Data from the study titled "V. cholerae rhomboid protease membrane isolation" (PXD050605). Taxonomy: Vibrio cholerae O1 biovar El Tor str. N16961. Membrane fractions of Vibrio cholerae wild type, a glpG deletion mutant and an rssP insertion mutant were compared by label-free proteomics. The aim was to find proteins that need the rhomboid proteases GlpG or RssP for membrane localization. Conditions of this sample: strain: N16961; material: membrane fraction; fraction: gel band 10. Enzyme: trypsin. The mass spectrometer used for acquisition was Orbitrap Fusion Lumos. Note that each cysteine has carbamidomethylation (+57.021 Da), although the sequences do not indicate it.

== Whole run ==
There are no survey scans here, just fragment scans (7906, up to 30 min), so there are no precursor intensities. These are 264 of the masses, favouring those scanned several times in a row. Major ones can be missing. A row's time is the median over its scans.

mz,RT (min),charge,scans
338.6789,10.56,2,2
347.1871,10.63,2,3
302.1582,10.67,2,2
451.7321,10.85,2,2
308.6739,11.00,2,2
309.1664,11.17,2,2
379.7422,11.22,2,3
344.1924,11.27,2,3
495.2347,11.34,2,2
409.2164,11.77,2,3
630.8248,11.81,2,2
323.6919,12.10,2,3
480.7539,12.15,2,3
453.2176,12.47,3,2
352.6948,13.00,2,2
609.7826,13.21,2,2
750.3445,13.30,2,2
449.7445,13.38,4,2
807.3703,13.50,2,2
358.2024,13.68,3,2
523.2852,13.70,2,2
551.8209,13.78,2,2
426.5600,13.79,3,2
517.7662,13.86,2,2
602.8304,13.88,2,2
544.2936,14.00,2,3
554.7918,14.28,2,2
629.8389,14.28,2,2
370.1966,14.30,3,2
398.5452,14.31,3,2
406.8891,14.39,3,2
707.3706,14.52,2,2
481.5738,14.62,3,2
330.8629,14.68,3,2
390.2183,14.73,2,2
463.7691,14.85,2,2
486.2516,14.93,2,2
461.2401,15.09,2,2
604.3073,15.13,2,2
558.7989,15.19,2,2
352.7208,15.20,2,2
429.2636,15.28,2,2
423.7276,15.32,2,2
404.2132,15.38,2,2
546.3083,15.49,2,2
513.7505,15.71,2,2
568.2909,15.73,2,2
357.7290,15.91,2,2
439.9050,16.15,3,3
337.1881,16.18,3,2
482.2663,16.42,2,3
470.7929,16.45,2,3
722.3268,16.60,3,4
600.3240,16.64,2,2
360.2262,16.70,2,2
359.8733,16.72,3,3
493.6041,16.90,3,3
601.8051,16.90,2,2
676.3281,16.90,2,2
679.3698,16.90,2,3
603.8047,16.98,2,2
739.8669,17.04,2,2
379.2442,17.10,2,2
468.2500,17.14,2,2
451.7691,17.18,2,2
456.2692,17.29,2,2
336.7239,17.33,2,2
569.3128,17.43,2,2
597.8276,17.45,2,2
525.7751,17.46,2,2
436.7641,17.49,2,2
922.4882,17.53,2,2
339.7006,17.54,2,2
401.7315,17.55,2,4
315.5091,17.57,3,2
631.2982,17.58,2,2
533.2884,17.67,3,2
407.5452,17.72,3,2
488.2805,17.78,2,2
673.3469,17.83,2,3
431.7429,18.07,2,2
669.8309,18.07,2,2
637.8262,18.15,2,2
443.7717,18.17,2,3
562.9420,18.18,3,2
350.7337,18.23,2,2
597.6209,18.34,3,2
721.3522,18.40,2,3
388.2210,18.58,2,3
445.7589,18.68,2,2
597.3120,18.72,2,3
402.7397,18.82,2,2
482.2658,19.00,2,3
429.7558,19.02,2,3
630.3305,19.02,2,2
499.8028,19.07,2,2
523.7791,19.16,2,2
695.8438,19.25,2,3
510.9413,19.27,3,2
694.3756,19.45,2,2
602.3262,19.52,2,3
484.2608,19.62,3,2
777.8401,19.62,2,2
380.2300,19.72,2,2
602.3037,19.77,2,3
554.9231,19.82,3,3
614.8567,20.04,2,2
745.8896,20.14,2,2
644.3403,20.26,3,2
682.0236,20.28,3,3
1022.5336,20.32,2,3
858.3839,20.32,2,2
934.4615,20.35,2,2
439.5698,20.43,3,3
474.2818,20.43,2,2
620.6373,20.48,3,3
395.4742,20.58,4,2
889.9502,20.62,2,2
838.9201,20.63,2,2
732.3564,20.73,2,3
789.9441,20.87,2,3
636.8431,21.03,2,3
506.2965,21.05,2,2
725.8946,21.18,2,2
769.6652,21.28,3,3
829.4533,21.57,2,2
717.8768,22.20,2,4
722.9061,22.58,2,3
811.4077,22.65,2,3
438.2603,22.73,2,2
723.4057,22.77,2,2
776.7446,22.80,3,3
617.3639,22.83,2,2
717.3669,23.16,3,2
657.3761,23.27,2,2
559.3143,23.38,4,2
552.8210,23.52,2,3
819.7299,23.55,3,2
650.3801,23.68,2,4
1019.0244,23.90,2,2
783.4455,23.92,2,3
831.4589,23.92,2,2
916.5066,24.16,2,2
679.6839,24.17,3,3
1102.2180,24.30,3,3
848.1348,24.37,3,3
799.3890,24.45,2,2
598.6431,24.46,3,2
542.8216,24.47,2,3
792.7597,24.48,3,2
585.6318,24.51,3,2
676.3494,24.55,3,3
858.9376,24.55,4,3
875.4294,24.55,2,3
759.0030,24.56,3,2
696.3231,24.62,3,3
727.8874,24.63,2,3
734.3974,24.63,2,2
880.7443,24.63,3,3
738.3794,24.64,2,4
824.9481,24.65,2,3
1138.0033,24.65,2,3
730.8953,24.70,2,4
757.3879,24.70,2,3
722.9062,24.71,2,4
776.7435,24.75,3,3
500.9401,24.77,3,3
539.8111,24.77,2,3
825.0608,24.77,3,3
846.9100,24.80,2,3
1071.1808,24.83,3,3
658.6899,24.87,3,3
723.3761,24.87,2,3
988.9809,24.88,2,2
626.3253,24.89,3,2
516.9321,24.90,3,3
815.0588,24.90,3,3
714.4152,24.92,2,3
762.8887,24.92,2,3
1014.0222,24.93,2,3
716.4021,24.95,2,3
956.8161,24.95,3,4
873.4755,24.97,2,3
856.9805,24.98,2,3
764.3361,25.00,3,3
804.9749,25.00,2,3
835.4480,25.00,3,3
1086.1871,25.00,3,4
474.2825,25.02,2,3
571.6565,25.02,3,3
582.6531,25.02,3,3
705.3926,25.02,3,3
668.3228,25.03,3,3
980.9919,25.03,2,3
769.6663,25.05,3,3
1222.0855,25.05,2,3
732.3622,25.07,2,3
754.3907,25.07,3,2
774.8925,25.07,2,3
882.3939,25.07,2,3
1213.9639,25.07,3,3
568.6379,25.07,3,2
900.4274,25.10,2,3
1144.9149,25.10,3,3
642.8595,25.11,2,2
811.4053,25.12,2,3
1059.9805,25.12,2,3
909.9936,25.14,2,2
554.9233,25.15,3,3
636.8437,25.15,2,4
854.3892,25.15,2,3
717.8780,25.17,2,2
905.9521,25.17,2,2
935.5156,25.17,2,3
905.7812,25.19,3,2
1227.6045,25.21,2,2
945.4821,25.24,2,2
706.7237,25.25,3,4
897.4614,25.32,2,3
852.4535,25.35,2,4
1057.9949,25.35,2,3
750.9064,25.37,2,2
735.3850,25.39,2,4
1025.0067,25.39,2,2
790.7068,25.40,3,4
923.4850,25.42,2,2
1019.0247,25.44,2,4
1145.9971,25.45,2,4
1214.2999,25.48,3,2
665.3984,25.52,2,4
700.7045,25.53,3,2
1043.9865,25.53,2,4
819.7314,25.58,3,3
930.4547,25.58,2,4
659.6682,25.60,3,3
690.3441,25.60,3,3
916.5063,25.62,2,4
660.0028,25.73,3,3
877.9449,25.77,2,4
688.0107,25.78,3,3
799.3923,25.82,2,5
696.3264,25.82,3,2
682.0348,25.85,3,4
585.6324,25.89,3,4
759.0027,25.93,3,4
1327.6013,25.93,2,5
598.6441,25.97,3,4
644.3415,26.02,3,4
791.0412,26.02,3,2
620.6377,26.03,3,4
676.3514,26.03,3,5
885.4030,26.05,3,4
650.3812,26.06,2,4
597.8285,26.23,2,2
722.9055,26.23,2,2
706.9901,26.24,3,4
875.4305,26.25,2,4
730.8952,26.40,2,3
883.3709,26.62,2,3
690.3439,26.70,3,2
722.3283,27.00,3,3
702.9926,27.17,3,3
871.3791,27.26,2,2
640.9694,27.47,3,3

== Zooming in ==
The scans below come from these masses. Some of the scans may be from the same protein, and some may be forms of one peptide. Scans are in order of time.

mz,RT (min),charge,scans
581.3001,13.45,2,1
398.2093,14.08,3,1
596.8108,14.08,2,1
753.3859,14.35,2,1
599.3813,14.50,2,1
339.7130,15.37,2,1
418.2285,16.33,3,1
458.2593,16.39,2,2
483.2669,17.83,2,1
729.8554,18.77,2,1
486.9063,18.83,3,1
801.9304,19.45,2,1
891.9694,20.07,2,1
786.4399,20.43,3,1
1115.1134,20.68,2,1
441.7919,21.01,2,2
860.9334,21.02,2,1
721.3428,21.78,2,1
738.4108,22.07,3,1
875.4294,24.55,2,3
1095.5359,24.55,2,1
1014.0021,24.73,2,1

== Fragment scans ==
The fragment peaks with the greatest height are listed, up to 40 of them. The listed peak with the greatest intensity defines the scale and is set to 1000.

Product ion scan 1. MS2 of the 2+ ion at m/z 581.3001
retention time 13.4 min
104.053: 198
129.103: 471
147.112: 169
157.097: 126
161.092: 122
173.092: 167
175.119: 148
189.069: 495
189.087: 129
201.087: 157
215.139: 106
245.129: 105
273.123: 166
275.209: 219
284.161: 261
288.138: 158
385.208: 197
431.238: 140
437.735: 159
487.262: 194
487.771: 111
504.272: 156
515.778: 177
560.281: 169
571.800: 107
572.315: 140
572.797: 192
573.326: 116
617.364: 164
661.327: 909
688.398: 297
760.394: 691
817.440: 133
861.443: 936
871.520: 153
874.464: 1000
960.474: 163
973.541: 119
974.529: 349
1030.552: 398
Peak assignments:
ion	m/z
imm(M)	104.053
y1-H2O	129.103
y1	147.112
int. GV	157.097
int. EA-CO	173.092
b2	189.069
int. EA	201.087
y2	275.209
b3	288.138
y8++	437.735
y9++	487.262
y4	504.272
y10++	515.778
y5	617.364
y6	688.398
y7	817.440
y8	874.464
y9	973.541
y10	1030.552
Hits:
#1 MGVGEAINDKK	99%
From: Large ribosomal subunit protein uL5 (rplE, Q9KNZ6)

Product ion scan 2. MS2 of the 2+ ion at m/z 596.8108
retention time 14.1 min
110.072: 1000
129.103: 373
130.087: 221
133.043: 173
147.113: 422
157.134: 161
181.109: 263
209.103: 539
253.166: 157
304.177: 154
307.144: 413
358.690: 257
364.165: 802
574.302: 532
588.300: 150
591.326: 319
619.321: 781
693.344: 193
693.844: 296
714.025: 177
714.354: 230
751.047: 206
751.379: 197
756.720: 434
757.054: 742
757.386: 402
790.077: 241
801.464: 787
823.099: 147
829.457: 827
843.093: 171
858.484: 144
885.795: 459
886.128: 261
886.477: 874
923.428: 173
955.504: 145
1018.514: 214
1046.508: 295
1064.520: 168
Peak assignments:
ion	m/z
y1-H2O	129.103
y1-NH3	130.087
imm(C(cam))	133.043
y1	147.113
b2-NH3	253.166
y2	307.144
b6++	358.690
y3	364.165
y5	574.302
prec-NH3++	588.300
a5	591.326
b5	619.321
a7	801.464
b7	829.457
a8	858.484
b8	886.477
y8	923.428
a9	1018.514
b9	1046.508
Hits:
#1 IREGYPIGCK	99%
From: Large ribosomal subunit protein uL5 (rplE, Q9KNZ6)

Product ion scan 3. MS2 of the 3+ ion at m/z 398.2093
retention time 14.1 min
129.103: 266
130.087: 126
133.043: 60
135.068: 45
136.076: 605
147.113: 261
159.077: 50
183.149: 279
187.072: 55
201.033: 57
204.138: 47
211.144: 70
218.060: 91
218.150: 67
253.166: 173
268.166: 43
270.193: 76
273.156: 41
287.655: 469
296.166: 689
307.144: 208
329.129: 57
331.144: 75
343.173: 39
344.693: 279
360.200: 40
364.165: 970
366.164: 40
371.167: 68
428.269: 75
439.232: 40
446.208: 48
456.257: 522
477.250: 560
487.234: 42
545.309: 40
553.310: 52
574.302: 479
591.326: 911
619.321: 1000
Same neutral mass as scan 2, in a different charge state and at about the same time. The peaks in common include scan 2's b5, y1, y2, y3 and y5.
Peak assignments:
ion	m/z
y1-H2O	129.103
y1-NH3	130.087
imm(C(cam))	133.043
imm(Y)	136.076
y1	147.113
int. EG-CO	159.077
int. PI-CO	183.149
int. EG	187.072
int. PI	211.144
int. GC	218.060
b2-NH3	253.166
int. PIG	268.166
b2	270.193
y5++	287.655
y2	307.144
int. IGC	331.144
int. REG	343.173
y3	364.165
b4-NH3	439.232
b4	456.257
y4	477.250
y5	574.302
a5	591.326
b5	619.321
Hits:
#1 IREGYPIGCK	99%
From: Large ribosomal subunit protein uL5 (rplE, Q9KNZ6)

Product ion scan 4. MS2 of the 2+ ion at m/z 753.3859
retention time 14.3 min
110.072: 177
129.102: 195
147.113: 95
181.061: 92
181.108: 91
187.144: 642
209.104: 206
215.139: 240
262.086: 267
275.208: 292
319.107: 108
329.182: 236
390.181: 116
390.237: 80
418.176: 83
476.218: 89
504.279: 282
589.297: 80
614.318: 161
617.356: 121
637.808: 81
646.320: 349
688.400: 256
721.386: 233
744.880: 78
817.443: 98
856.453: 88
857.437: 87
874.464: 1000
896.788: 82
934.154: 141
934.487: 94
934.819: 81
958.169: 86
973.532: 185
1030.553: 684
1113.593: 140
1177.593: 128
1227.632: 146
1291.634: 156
Compared with scan 1, the neutral mass is about 344.17 Da heavier. The peaks in common include scan 1's y2, y4, y5, y6, y7, y8, y9 and y10.
Peak assignments:
ion	m/z
y1-H2O	129.102
y1	147.113
a2	187.144
b2	215.139
int. NM[Oxidation]	262.086
y2	275.208
int. NM[Oxidation]G	319.107
b3	329.182
y3	390.237
int. NM[Oxidation]GV	418.176
b4	476.218
y4	504.279
y11++	589.297
y12-CH4SO++	614.318
y5	617.356
y12-NH3++	637.808
y12++	646.320
y6	688.400
prec-CH4SO++	721.386
y7	817.443
y8-H2O	856.453
y8-NH3	857.437
y8	874.464
y9	973.532
y10	1030.553
y11-CH4SO	1113.593
y11	1177.593
y12-CH4SO	1227.632
y12	1291.634
Hits:
#1 TLNM[Oxidation]GVGEAINDKK	99%
From: Large ribosomal subunit protein uL5 (rplE, Q9KNZ6)

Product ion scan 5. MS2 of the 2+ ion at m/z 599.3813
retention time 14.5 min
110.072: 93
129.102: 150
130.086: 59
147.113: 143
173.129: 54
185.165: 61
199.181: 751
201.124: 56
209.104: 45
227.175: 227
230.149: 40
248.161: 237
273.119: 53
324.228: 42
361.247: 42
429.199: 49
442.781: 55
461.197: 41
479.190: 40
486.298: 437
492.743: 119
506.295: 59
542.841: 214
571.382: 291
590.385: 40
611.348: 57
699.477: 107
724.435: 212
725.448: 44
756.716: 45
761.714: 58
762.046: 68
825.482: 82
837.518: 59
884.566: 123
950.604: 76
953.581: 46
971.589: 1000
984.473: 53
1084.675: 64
Peak assignments:
ion	m/z
y1-H2O	129.102
y1-NH3	130.086
y1	147.113
int. IS-CO	173.129
a2	199.181
int. IS	201.124
b2	227.175
y2-H2O	230.149
y2	248.161
int. SGQ	273.119
int. PLI	324.228
y3	361.247
y8++	442.781
y9++	486.298
y10++	542.841
y5	571.382
y6	699.477
b7	724.435
b8	837.518
b9	950.604
y9-H2O	953.581
y9	971.589
y10	1084.675
Hits:
#1 IISGQKPLITK	99%
From: Large ribosomal subunit protein uL5 (rplE, Q9KNZ6)

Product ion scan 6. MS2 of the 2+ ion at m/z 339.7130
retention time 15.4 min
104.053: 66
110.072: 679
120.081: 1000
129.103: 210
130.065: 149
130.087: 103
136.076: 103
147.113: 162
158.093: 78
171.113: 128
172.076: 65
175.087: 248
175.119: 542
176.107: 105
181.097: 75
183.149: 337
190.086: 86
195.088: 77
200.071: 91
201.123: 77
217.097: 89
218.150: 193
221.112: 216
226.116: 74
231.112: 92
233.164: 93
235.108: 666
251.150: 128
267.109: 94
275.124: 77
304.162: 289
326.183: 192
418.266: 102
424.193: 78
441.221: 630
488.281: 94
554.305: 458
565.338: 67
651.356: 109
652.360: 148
Peak assignments: no ion series assigned
Hits: unidentified

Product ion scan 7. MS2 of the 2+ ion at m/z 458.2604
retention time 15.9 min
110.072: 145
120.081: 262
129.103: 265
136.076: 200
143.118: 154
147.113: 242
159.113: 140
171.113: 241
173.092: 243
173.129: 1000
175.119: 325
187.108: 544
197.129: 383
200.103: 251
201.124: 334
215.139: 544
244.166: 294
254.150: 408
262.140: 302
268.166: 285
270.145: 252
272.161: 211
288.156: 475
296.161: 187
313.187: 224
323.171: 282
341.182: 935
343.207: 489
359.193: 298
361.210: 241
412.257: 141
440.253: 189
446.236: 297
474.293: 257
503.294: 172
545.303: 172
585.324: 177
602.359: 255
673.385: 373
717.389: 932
Peak assignments:
ion	m/z
y1-H2O	129.103
y1	147.113
a2	215.139
y2	262.140
b3-H2O	296.161
y3	361.210
y4	474.293
y5-NH3	585.324
y5	602.359
y6	673.385
Hits:
#1 ELAQIVDK	95%
From: Bifunctional protein PutA (putA, A0A5C9SX88)

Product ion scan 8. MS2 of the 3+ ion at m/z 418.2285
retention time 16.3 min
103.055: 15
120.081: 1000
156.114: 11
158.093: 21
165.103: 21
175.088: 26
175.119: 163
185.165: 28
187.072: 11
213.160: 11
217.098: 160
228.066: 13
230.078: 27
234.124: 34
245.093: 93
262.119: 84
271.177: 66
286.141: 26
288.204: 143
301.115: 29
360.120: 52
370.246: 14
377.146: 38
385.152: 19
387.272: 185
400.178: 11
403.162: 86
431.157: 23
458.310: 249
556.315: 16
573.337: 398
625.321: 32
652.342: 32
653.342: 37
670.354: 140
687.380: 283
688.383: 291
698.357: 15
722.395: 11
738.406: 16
Peak assignments:
ion	m/z
y1-NH3	158.093
y1	175.119
y2-NH3	271.177
y2	288.204
b6-H2O	652.342
y6-NH3	653.342
b6	670.354
Hits:
#1 SIPWVSHASIR	90%
From: Cell division protein FtsQ (ftsQ, Q9KPG9)
Apparently also in the isolation window: FNDAVLR (2+), giving b2 262.119, b3 377.146, y3 387.272, y4 458.310, y5 573.337, y6 687.380

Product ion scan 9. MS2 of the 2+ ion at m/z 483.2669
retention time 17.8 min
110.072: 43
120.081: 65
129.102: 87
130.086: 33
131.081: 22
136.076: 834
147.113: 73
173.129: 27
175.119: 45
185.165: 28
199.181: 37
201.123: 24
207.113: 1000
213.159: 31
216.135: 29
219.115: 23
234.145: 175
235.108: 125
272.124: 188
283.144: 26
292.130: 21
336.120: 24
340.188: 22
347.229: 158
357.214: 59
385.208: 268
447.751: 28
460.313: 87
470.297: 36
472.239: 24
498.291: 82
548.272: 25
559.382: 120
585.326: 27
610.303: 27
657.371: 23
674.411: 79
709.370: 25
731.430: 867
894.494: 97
Peak assignments:
ion	m/z
y1-H2O	129.102
y1-NH3	130.086
imm(Y)	136.076
y1	147.113
int. IS-CO	173.129
int. VL-CO	185.165
int. IS	201.123
a2	207.113
int. VL	213.159
y2-H2O	216.135
y2	234.145
b2	235.108
int. GDV	272.124
b3	292.130
int. YGD	336.120
y3	347.229
y7-H2O++	357.214
int. GDVL	385.208
y8++	447.751
y4	460.313
y5	559.382
y6	674.411
y7	731.430
y8	894.494
Hits:
#1 AYGDVLISK	99%
From: Maltose/maltodextrin import ATP-binding protein MalK (malK, Q9KL04)

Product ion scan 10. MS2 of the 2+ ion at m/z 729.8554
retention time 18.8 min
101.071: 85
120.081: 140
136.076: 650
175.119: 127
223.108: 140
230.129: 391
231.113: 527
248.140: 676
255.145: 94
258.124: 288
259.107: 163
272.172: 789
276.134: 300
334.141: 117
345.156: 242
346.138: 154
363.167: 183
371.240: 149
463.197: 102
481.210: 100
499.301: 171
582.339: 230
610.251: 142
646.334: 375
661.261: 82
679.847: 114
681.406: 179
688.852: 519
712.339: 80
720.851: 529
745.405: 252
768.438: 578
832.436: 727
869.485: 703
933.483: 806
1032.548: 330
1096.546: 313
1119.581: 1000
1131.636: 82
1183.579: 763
Peak assignments:
ion	m/z
a1	101.071
imm(F)	120.081
imm(Y)	136.076
y1	175.119
a2	248.140
y2-NH3	255.145
b2-H2O	258.124
b2-NH3	259.107
y2	272.172
b2	276.134
int. SVM[Oxidation]	334.141
b3-H2O	345.156
b3-NH3	346.138
b3	363.167
y3	371.240
y4	499.301
y5-CH4SO	582.339
b5-NH3	610.251
y5	646.334
y6-CH4SO	681.406
prec-H2O++	720.851
y6	745.405
y7-CH4SO	768.438
y7	832.436
y8-CH4SO	869.485
y8	933.483
y9-CH4SO	1032.548
y9	1096.546
y10-CH4SO	1119.581
y10	1183.579
Hits:
#1 QFSYTSVM[Oxidation]QVPR	99%
From: Large ribosomal subunit protein uL5 (rplE, Q9KNZ6)

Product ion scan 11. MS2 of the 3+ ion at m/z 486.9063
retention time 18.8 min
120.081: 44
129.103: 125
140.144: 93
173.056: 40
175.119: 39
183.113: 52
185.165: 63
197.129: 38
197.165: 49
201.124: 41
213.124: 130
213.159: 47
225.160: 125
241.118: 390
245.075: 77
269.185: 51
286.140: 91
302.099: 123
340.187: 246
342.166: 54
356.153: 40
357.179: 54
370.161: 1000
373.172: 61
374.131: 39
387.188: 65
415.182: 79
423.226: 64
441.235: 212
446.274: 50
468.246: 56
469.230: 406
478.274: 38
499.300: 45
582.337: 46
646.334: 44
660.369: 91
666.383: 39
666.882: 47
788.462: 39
Same neutral mass as scan 10, in a different charge state and at about the same time. The peaks in common include that scan's y1, y4 and y5.
Peak assignments:
ion	m/z
imm(F)	120.081
y1	175.119
y4	499.300
y5-CH4SO	582.337
y5	646.334
Hits:
#1 QFSYTSVM[Oxidation]QVPR	90%
From: Large ribosomal subunit protein uL5 (rplE, Q9KNZ6)

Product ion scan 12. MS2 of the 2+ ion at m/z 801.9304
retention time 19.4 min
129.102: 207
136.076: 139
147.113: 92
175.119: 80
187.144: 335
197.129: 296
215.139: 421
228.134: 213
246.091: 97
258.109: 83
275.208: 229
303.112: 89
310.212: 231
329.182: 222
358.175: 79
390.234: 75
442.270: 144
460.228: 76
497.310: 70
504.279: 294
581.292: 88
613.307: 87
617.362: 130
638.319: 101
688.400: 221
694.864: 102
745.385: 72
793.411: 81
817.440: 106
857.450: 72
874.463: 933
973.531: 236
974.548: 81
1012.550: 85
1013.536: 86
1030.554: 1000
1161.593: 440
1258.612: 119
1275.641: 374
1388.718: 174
Against scan 1, the neutral mass is about 441.26 Da heavier. Recurring here: that scan's y2, y4, y5, y6, y7, y8, y9 and y10.
Peak assignments:
ion	m/z
y1-H2O	129.102
y1	147.113
a2	187.144
b2-H2O	197.129
b2	215.139
int. LN	228.134
int. NM	246.091
int. GEA	258.109
y2	275.208
int. NMG	303.112
b3-H2O	310.212
int. TLN	329.182
int. NDK	358.175
y3	390.234
b4	442.270
y4	504.279
b6-NH3	613.307
y5	617.362
y12++	638.319
y6	688.400
y13++	694.864
y14++	745.385
prec-NH3++	793.411
y7	817.440
y8	874.463
y9	973.531
y10-H2O	1012.550
y10-NH3	1013.536
y10	1030.554
y11	1161.593
y12-NH3	1258.612
y12	1275.641
y13	1388.718
Hits:
#1 ITLNMGVGEAINDKK	99%
From: Large ribosomal subunit protein uL5 (rplE, Q9KNZ6)

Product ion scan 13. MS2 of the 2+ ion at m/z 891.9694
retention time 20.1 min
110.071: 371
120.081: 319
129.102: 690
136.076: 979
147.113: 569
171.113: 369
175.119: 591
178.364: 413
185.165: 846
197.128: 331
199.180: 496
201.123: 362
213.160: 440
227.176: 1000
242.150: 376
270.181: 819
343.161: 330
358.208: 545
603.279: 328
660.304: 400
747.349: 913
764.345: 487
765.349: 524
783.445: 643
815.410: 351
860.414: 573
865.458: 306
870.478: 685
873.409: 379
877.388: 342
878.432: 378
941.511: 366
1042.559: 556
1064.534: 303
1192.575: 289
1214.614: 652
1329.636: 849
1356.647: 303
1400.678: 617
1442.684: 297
Peak assignments:
ion	m/z
y1	175.119
a2	185.165
b2	213.160
int. GLA	242.150
b3	270.181
y7	783.445
y8	870.478
y9	941.511
y10	1042.559
y12	1214.614
y13	1329.636
y14	1400.678
Hits:
#1 VIGLADGDTASPVQAVNR	99%
From: Bifunctional protein PutA (putA, A0A5C9SX88)

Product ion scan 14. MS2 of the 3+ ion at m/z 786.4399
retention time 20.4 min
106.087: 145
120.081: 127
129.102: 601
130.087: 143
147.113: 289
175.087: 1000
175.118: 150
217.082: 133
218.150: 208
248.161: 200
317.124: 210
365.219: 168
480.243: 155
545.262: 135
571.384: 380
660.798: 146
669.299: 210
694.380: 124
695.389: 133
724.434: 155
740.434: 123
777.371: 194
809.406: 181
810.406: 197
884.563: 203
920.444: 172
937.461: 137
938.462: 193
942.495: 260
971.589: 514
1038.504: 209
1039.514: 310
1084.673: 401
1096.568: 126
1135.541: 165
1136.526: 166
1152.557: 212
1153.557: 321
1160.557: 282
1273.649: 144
Compared with scan 5, the neutral mass is about 1159.55 Da heavier. The peaks in common include that scan's y1, y2, y5, y9 and y10.
Peak assignments:
ion	m/z
y1-H2O	129.102
y1-NH3	130.087
y1	147.113
y2	248.161
b10++	545.262
y5	571.384
b7	740.434
y8	884.563
b9	942.495
y9	971.589
y10	1084.673
b11-CH4SO	1096.568
b11	1160.557
b12	1273.649
Hits:
#1 KLLENAASDM[Oxidation]AIISGQKPLITK	90%
From: Large ribosomal subunit protein uL5 (rplE, Q9KNZ6)

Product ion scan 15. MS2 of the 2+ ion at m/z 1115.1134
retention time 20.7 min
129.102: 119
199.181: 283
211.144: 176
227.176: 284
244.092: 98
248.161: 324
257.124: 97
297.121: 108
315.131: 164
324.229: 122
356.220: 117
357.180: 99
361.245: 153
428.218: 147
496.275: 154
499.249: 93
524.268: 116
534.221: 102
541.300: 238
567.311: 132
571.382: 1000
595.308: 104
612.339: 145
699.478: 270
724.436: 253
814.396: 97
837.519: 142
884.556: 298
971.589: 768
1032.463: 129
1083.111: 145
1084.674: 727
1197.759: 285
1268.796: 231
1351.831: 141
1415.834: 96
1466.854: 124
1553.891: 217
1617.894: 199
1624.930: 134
Compared with scan 14, the neutral mass is about 128.09 Da lighter. Recurring here: scan 14's y2, y5, y8, y9 and y10. Moved by the same mass: scan 14's b7 to 612.339 (b6 here), b9 to 814.396 (b8 here), b11 to 1032.463 (b10 here).
Peak assignments:
ion	m/z
y1-H2O	129.102
a2	199.181
int. PL	211.144
b2	227.176
int. EN	244.092
y2	248.161
int. NAA	257.124
int. ENA-H2O	297.121
int. ENA	315.131
int. PLI	324.229
b3	356.220
int. LEN	357.180
y3	361.245
int. LENA	428.218
b5-NH3	524.268
b5	541.300
y5	571.382
b6-NH3	595.308
b6	612.339
y6	699.478
b8	814.396
y8	884.556
y9	971.589
b10	1032.463
prec-CH4SO++	1083.111
y10	1084.674
y11	1197.759
y12	1268.796
y13-CH4SO	1351.831
y13	1415.834
y14-CH4SO	1466.854
y15-CH4SO	1553.891
y15	1617.894
y16-CH4SO	1624.930
Hits:
#1 LLENAASDM[Oxidation]AIISGQKPLITK	99%
From: Large ribosomal subunit protein uL5 (rplE, Q9KNZ6)

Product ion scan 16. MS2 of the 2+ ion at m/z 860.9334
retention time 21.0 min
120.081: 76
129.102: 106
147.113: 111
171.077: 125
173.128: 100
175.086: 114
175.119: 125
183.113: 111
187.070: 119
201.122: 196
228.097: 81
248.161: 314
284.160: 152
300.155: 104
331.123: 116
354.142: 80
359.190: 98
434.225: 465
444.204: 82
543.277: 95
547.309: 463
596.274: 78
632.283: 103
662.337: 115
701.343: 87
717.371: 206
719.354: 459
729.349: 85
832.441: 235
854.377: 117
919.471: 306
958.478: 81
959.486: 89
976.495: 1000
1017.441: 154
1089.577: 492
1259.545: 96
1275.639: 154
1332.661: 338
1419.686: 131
Peak assignments:
ion	m/z
y1-H2O	129.102
y1	147.113
a2	173.128
b2-H2O	183.113
int. GE	187.070
b2	201.122
y2	248.161
b3-H2O	284.160
int. GEL	300.155
int. SGGE	331.123
y3-H2O	359.190
y4	434.225
y5	547.309
b7	632.283
y6	662.337
y7-H2O	701.343
y7	719.354
y8	832.441
y9	919.471
y10-H2O	958.478
y10-H2O M+1	959.486
y10	976.495
y11	1089.577
y13	1275.639
y14	1332.661
y15	1419.686
Hits:
#1 ISTSGGELGSLGDIGETK	99%
From: Outer membrane protein W (ompW, P17266)

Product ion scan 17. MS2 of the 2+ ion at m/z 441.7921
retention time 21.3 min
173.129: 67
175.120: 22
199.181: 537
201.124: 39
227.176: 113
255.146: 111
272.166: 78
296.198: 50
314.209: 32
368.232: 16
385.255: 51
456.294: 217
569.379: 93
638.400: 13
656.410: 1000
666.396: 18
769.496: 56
Peak assignments:
ion	m/z
int. IS-CO	173.129
y1	175.120
a2	199.181
int. IS	201.124
b2	227.176
y2-NH3	255.146
b3-H2O	296.198
b3	314.209
y3-NH3	368.232
y3	385.255
y4	456.294
y5	569.379
y6-H2O	638.400
y6	656.410
y7	769.496
Hits:
#1 LISIALPR	99%
From: Large ribosomal subunit protein uL5 (rplE, Q9KNZ6)

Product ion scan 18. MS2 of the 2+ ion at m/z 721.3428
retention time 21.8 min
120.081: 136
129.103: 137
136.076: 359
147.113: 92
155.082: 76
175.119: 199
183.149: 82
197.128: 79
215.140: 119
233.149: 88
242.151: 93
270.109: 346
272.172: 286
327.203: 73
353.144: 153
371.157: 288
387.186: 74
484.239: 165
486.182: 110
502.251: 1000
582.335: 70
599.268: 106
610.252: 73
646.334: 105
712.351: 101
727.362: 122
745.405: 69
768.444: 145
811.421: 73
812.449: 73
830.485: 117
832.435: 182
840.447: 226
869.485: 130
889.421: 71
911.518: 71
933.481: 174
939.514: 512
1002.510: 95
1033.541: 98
Compared with scan 10, the neutral mass is about 17.03 Da lighter. Shared peaks include that scan's y1, y2, y5, y6, y7 and y8.
Peak assignments:
ion	m/z
imm(F)	120.081
imm(Y)	136.076
y1	175.119
y2	272.172
y5-CH4SO	582.335
b5	610.252
y5	646.334
y6	745.405
y7	832.435
y8-CH4SO	869.485
y8	933.481
Hits:
#1 [Gln->pyro-Glu]-QFSYTSVM[Oxidation]QVPR	99%
From: Large ribosomal subunit protein uL5 (rplE, Q9KNZ6)

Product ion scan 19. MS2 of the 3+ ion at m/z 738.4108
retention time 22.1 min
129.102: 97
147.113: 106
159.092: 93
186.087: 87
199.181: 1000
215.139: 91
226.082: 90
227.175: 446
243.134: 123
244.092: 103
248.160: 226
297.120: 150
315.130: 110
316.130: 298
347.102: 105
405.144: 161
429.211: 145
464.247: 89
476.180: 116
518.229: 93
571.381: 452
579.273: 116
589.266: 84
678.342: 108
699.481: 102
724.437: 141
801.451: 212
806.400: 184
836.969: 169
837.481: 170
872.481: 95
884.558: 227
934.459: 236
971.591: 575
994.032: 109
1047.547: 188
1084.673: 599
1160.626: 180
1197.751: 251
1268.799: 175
Against scan 15, the neutral mass is about 16.00 Da lighter. The peaks in common include scan 15's y2, y5, y6, y8, y9, y10, y11 and y12.
Peak assignments:
ion	m/z
y1-H2O	129.102
y1	147.113
int. NA	186.087
a2	199.181
int. IT	215.139
int. EN-H2O	226.082
b2	227.175
int. LE	243.134
int. EN	244.092
y2	248.160
int. ENA-H2O	297.120
int. ENA	315.130
int. ASDM	405.144
y5	571.381
y6	699.481
y15++	801.451
y16++	836.969
y17++	872.481
y8	884.558
y9	971.591
y19++	994.032
y10	1084.673
y11	1197.751
y12	1268.799
Hits:
#1 LLENAASDMAIISGQKPLITK	99%
From: Large ribosomal subunit protein uL5 (rplE, Q9KNZ6)
Apparently also in the isolation window: WELLQQVDTSTR (2+), giving b2 316.130, b3 429.211, y4 464.247, y5 579.273, y6 678.342, y7 806.400, y8 934.459, y9 1047.547, y10 1160.626

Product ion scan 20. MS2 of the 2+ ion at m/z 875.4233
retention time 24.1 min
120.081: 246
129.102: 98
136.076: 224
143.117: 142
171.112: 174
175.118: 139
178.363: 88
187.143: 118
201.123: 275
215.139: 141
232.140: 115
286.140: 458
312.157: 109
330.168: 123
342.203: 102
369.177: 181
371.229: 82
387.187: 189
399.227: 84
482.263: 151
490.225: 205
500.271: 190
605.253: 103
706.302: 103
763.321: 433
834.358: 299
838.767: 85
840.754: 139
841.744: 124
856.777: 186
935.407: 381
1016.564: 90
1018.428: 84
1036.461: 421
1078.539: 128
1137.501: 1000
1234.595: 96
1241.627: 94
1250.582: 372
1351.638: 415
Peak assignments:
ion	m/z
a2	143.117
b2	171.112
y1	175.118
int. IT-CO	187.143
int. IT	215.139
y2	232.140
b3	286.140
int. DIT-H2O	312.157
int. DIT	330.168
int. LDI	342.203
a4	371.229
b4	399.227
b5-H2O	482.263
y4	490.225
b5	500.271
y5	605.253
y6	706.302
y7	763.321
y8	834.358
y9	935.407
y10	1036.461
y11	1137.501
y12	1250.582
y13	1351.638
Hits:
#1 GLDITITTTAGTDEEGR	90%
From: Large ribosomal subunit protein uL5 (rplE, Q9KNZ6)

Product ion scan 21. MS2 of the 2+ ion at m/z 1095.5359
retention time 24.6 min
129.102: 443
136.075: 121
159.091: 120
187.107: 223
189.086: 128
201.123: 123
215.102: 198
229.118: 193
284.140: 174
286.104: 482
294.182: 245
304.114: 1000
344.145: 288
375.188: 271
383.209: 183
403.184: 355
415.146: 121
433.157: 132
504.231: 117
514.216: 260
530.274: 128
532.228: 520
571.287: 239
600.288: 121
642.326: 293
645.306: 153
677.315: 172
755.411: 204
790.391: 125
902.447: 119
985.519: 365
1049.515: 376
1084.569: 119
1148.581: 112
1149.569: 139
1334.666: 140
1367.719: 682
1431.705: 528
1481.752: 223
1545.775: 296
Peak assignments:
ion	m/z
imm(Y)	136.075
imm(W)	159.091
int. DV-CO	187.107
b2	189.086
int. VE-CO	201.123
int. DV	215.102
int. VE	229.118
int. PW	284.140
b3-H2O	286.104
y2	294.182
b3	304.114
int. DVE	344.145
a4	375.188
int. PWV	383.209
b4	403.184
a5	504.231
b5-H2O	514.216
int. PWVF	530.274
b5	532.228
y5	571.287
y6	642.326
b6	645.306
int. PWVFM[Oxidation]	677.315
y7	755.411
y8	902.447
y9-CH4SO	985.519
y9	1049.515
y10	1148.581
y11	1334.666
y12-CH4SO	1367.719
y12	1431.705
y13-CH4SO	1481.752
y13	1545.775
Hits:
#1 STDVEINPWVFM[Oxidation]IAGGYKF	99%
From: Outer membrane protein W (ompW, P17266)

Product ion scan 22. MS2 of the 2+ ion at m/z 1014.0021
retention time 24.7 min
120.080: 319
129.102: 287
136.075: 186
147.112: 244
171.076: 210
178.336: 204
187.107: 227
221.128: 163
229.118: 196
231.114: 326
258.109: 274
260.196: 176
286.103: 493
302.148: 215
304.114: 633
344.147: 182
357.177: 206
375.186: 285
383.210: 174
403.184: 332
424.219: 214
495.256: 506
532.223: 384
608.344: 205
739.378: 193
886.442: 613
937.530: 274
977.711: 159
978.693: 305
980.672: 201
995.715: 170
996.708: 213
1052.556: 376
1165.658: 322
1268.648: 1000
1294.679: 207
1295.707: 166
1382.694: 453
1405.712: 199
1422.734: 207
Relative to scan 21, this peptide measures about 163.07 Da lighter. Recurring here: that scan's b3, b4 and b5. Moved by the same mass: that scan's y8 to 739.378 (y7 here), y9 to 886.442 (y8 here), y12 to 1268.648 (y11 here), y13 to 1382.694 (y12 here).
Peak assignments:
ion	m/z
imm(F)	120.080
y1-H2O	129.102
imm(Y)	136.075
y1	147.112
b2-H2O	171.076
int. VE	229.118
b3-H2O	286.103
b3	304.114
int. DVE	344.147
int. EIN	357.177
a4	375.186
int. PWV	383.210
b4	403.184
y4	424.219
y5	495.256
b5	532.223
y6	608.344
y7	739.378
y8	886.442
y11	1268.648
y12	1382.694
Hits:
#1 STDVEINPWVFMIAGGYK	99%
From: Outer membrane protein W (ompW, P17266)

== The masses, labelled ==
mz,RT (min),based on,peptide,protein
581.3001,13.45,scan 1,MGVGEAINDKK,rplE
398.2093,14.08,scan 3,IREGYPIGCK,rplE
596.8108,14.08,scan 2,IREGYPIGCK,rplE
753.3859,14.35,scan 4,TLNM[Oxidation]GVGEAINDKK,rplE
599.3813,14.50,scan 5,IISGQKPLITK,rplE
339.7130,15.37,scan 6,no label,-
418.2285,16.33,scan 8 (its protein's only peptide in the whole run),SIPWVSHASIR,ftsQ (rests on one peptide)
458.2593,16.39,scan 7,ELAQIVDK,putA
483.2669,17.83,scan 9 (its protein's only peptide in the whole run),AYGDVLISK,malK (rests on one peptide)
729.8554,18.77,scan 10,QFSYTSVM[Oxidation]QVPR,rplE
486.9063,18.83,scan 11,QFSYTSVM[Oxidation]QVPR,rplE
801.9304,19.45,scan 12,ITLNMGVGEAINDKK,rplE
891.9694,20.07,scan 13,VIGLADGDTASPVQAVNR,putA
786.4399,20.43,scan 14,KLLENAASDM[Oxidation]AIISGQKPLITK,rplE
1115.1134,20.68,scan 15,LLENAASDM[Oxidation]AIISGQKPLITK,rplE
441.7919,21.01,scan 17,LISIALPR,rplE
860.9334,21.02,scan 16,ISTSGGELGSLGDIGETK,ompW
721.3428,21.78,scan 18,[Gln->pyro-Glu]-QFSYTSVM[Oxidation]QVPR,rplE
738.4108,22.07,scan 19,LLENAASDMAIISGQKPLITK,rplE
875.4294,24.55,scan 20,GLDITITTTAGTDEEGR,rplE
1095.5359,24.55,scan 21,STDVEINPWVFM[Oxidation]IAGGYKF,ompW
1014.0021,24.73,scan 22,STDVEINPWVFMIAGGYK,ompW

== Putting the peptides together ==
- Scans 1, 2, 3, 4, 5, 10, 11, 12, 14, 15, 17, 18, 19 and 20: 10 peptides of Large ribosomal subunit protein uL5 (rplE, Q9KNZ6). These scans cover residues 19-30, 34-69, 79-88, 103-110 and 151-167 of its 179 residues.
- Scans 7 and 13: 2 peptides of Bifunctional protein PutA (putA, A0A5C9SX88). These scans cover residues 145-162 and 957-964 of its 1039 residues.
- Scans 16, 21 and 22: 3 peptides of Outer membrane protein W (ompW, P17266). These scans cover residues 86-103 and 199-217 of its 217 residues.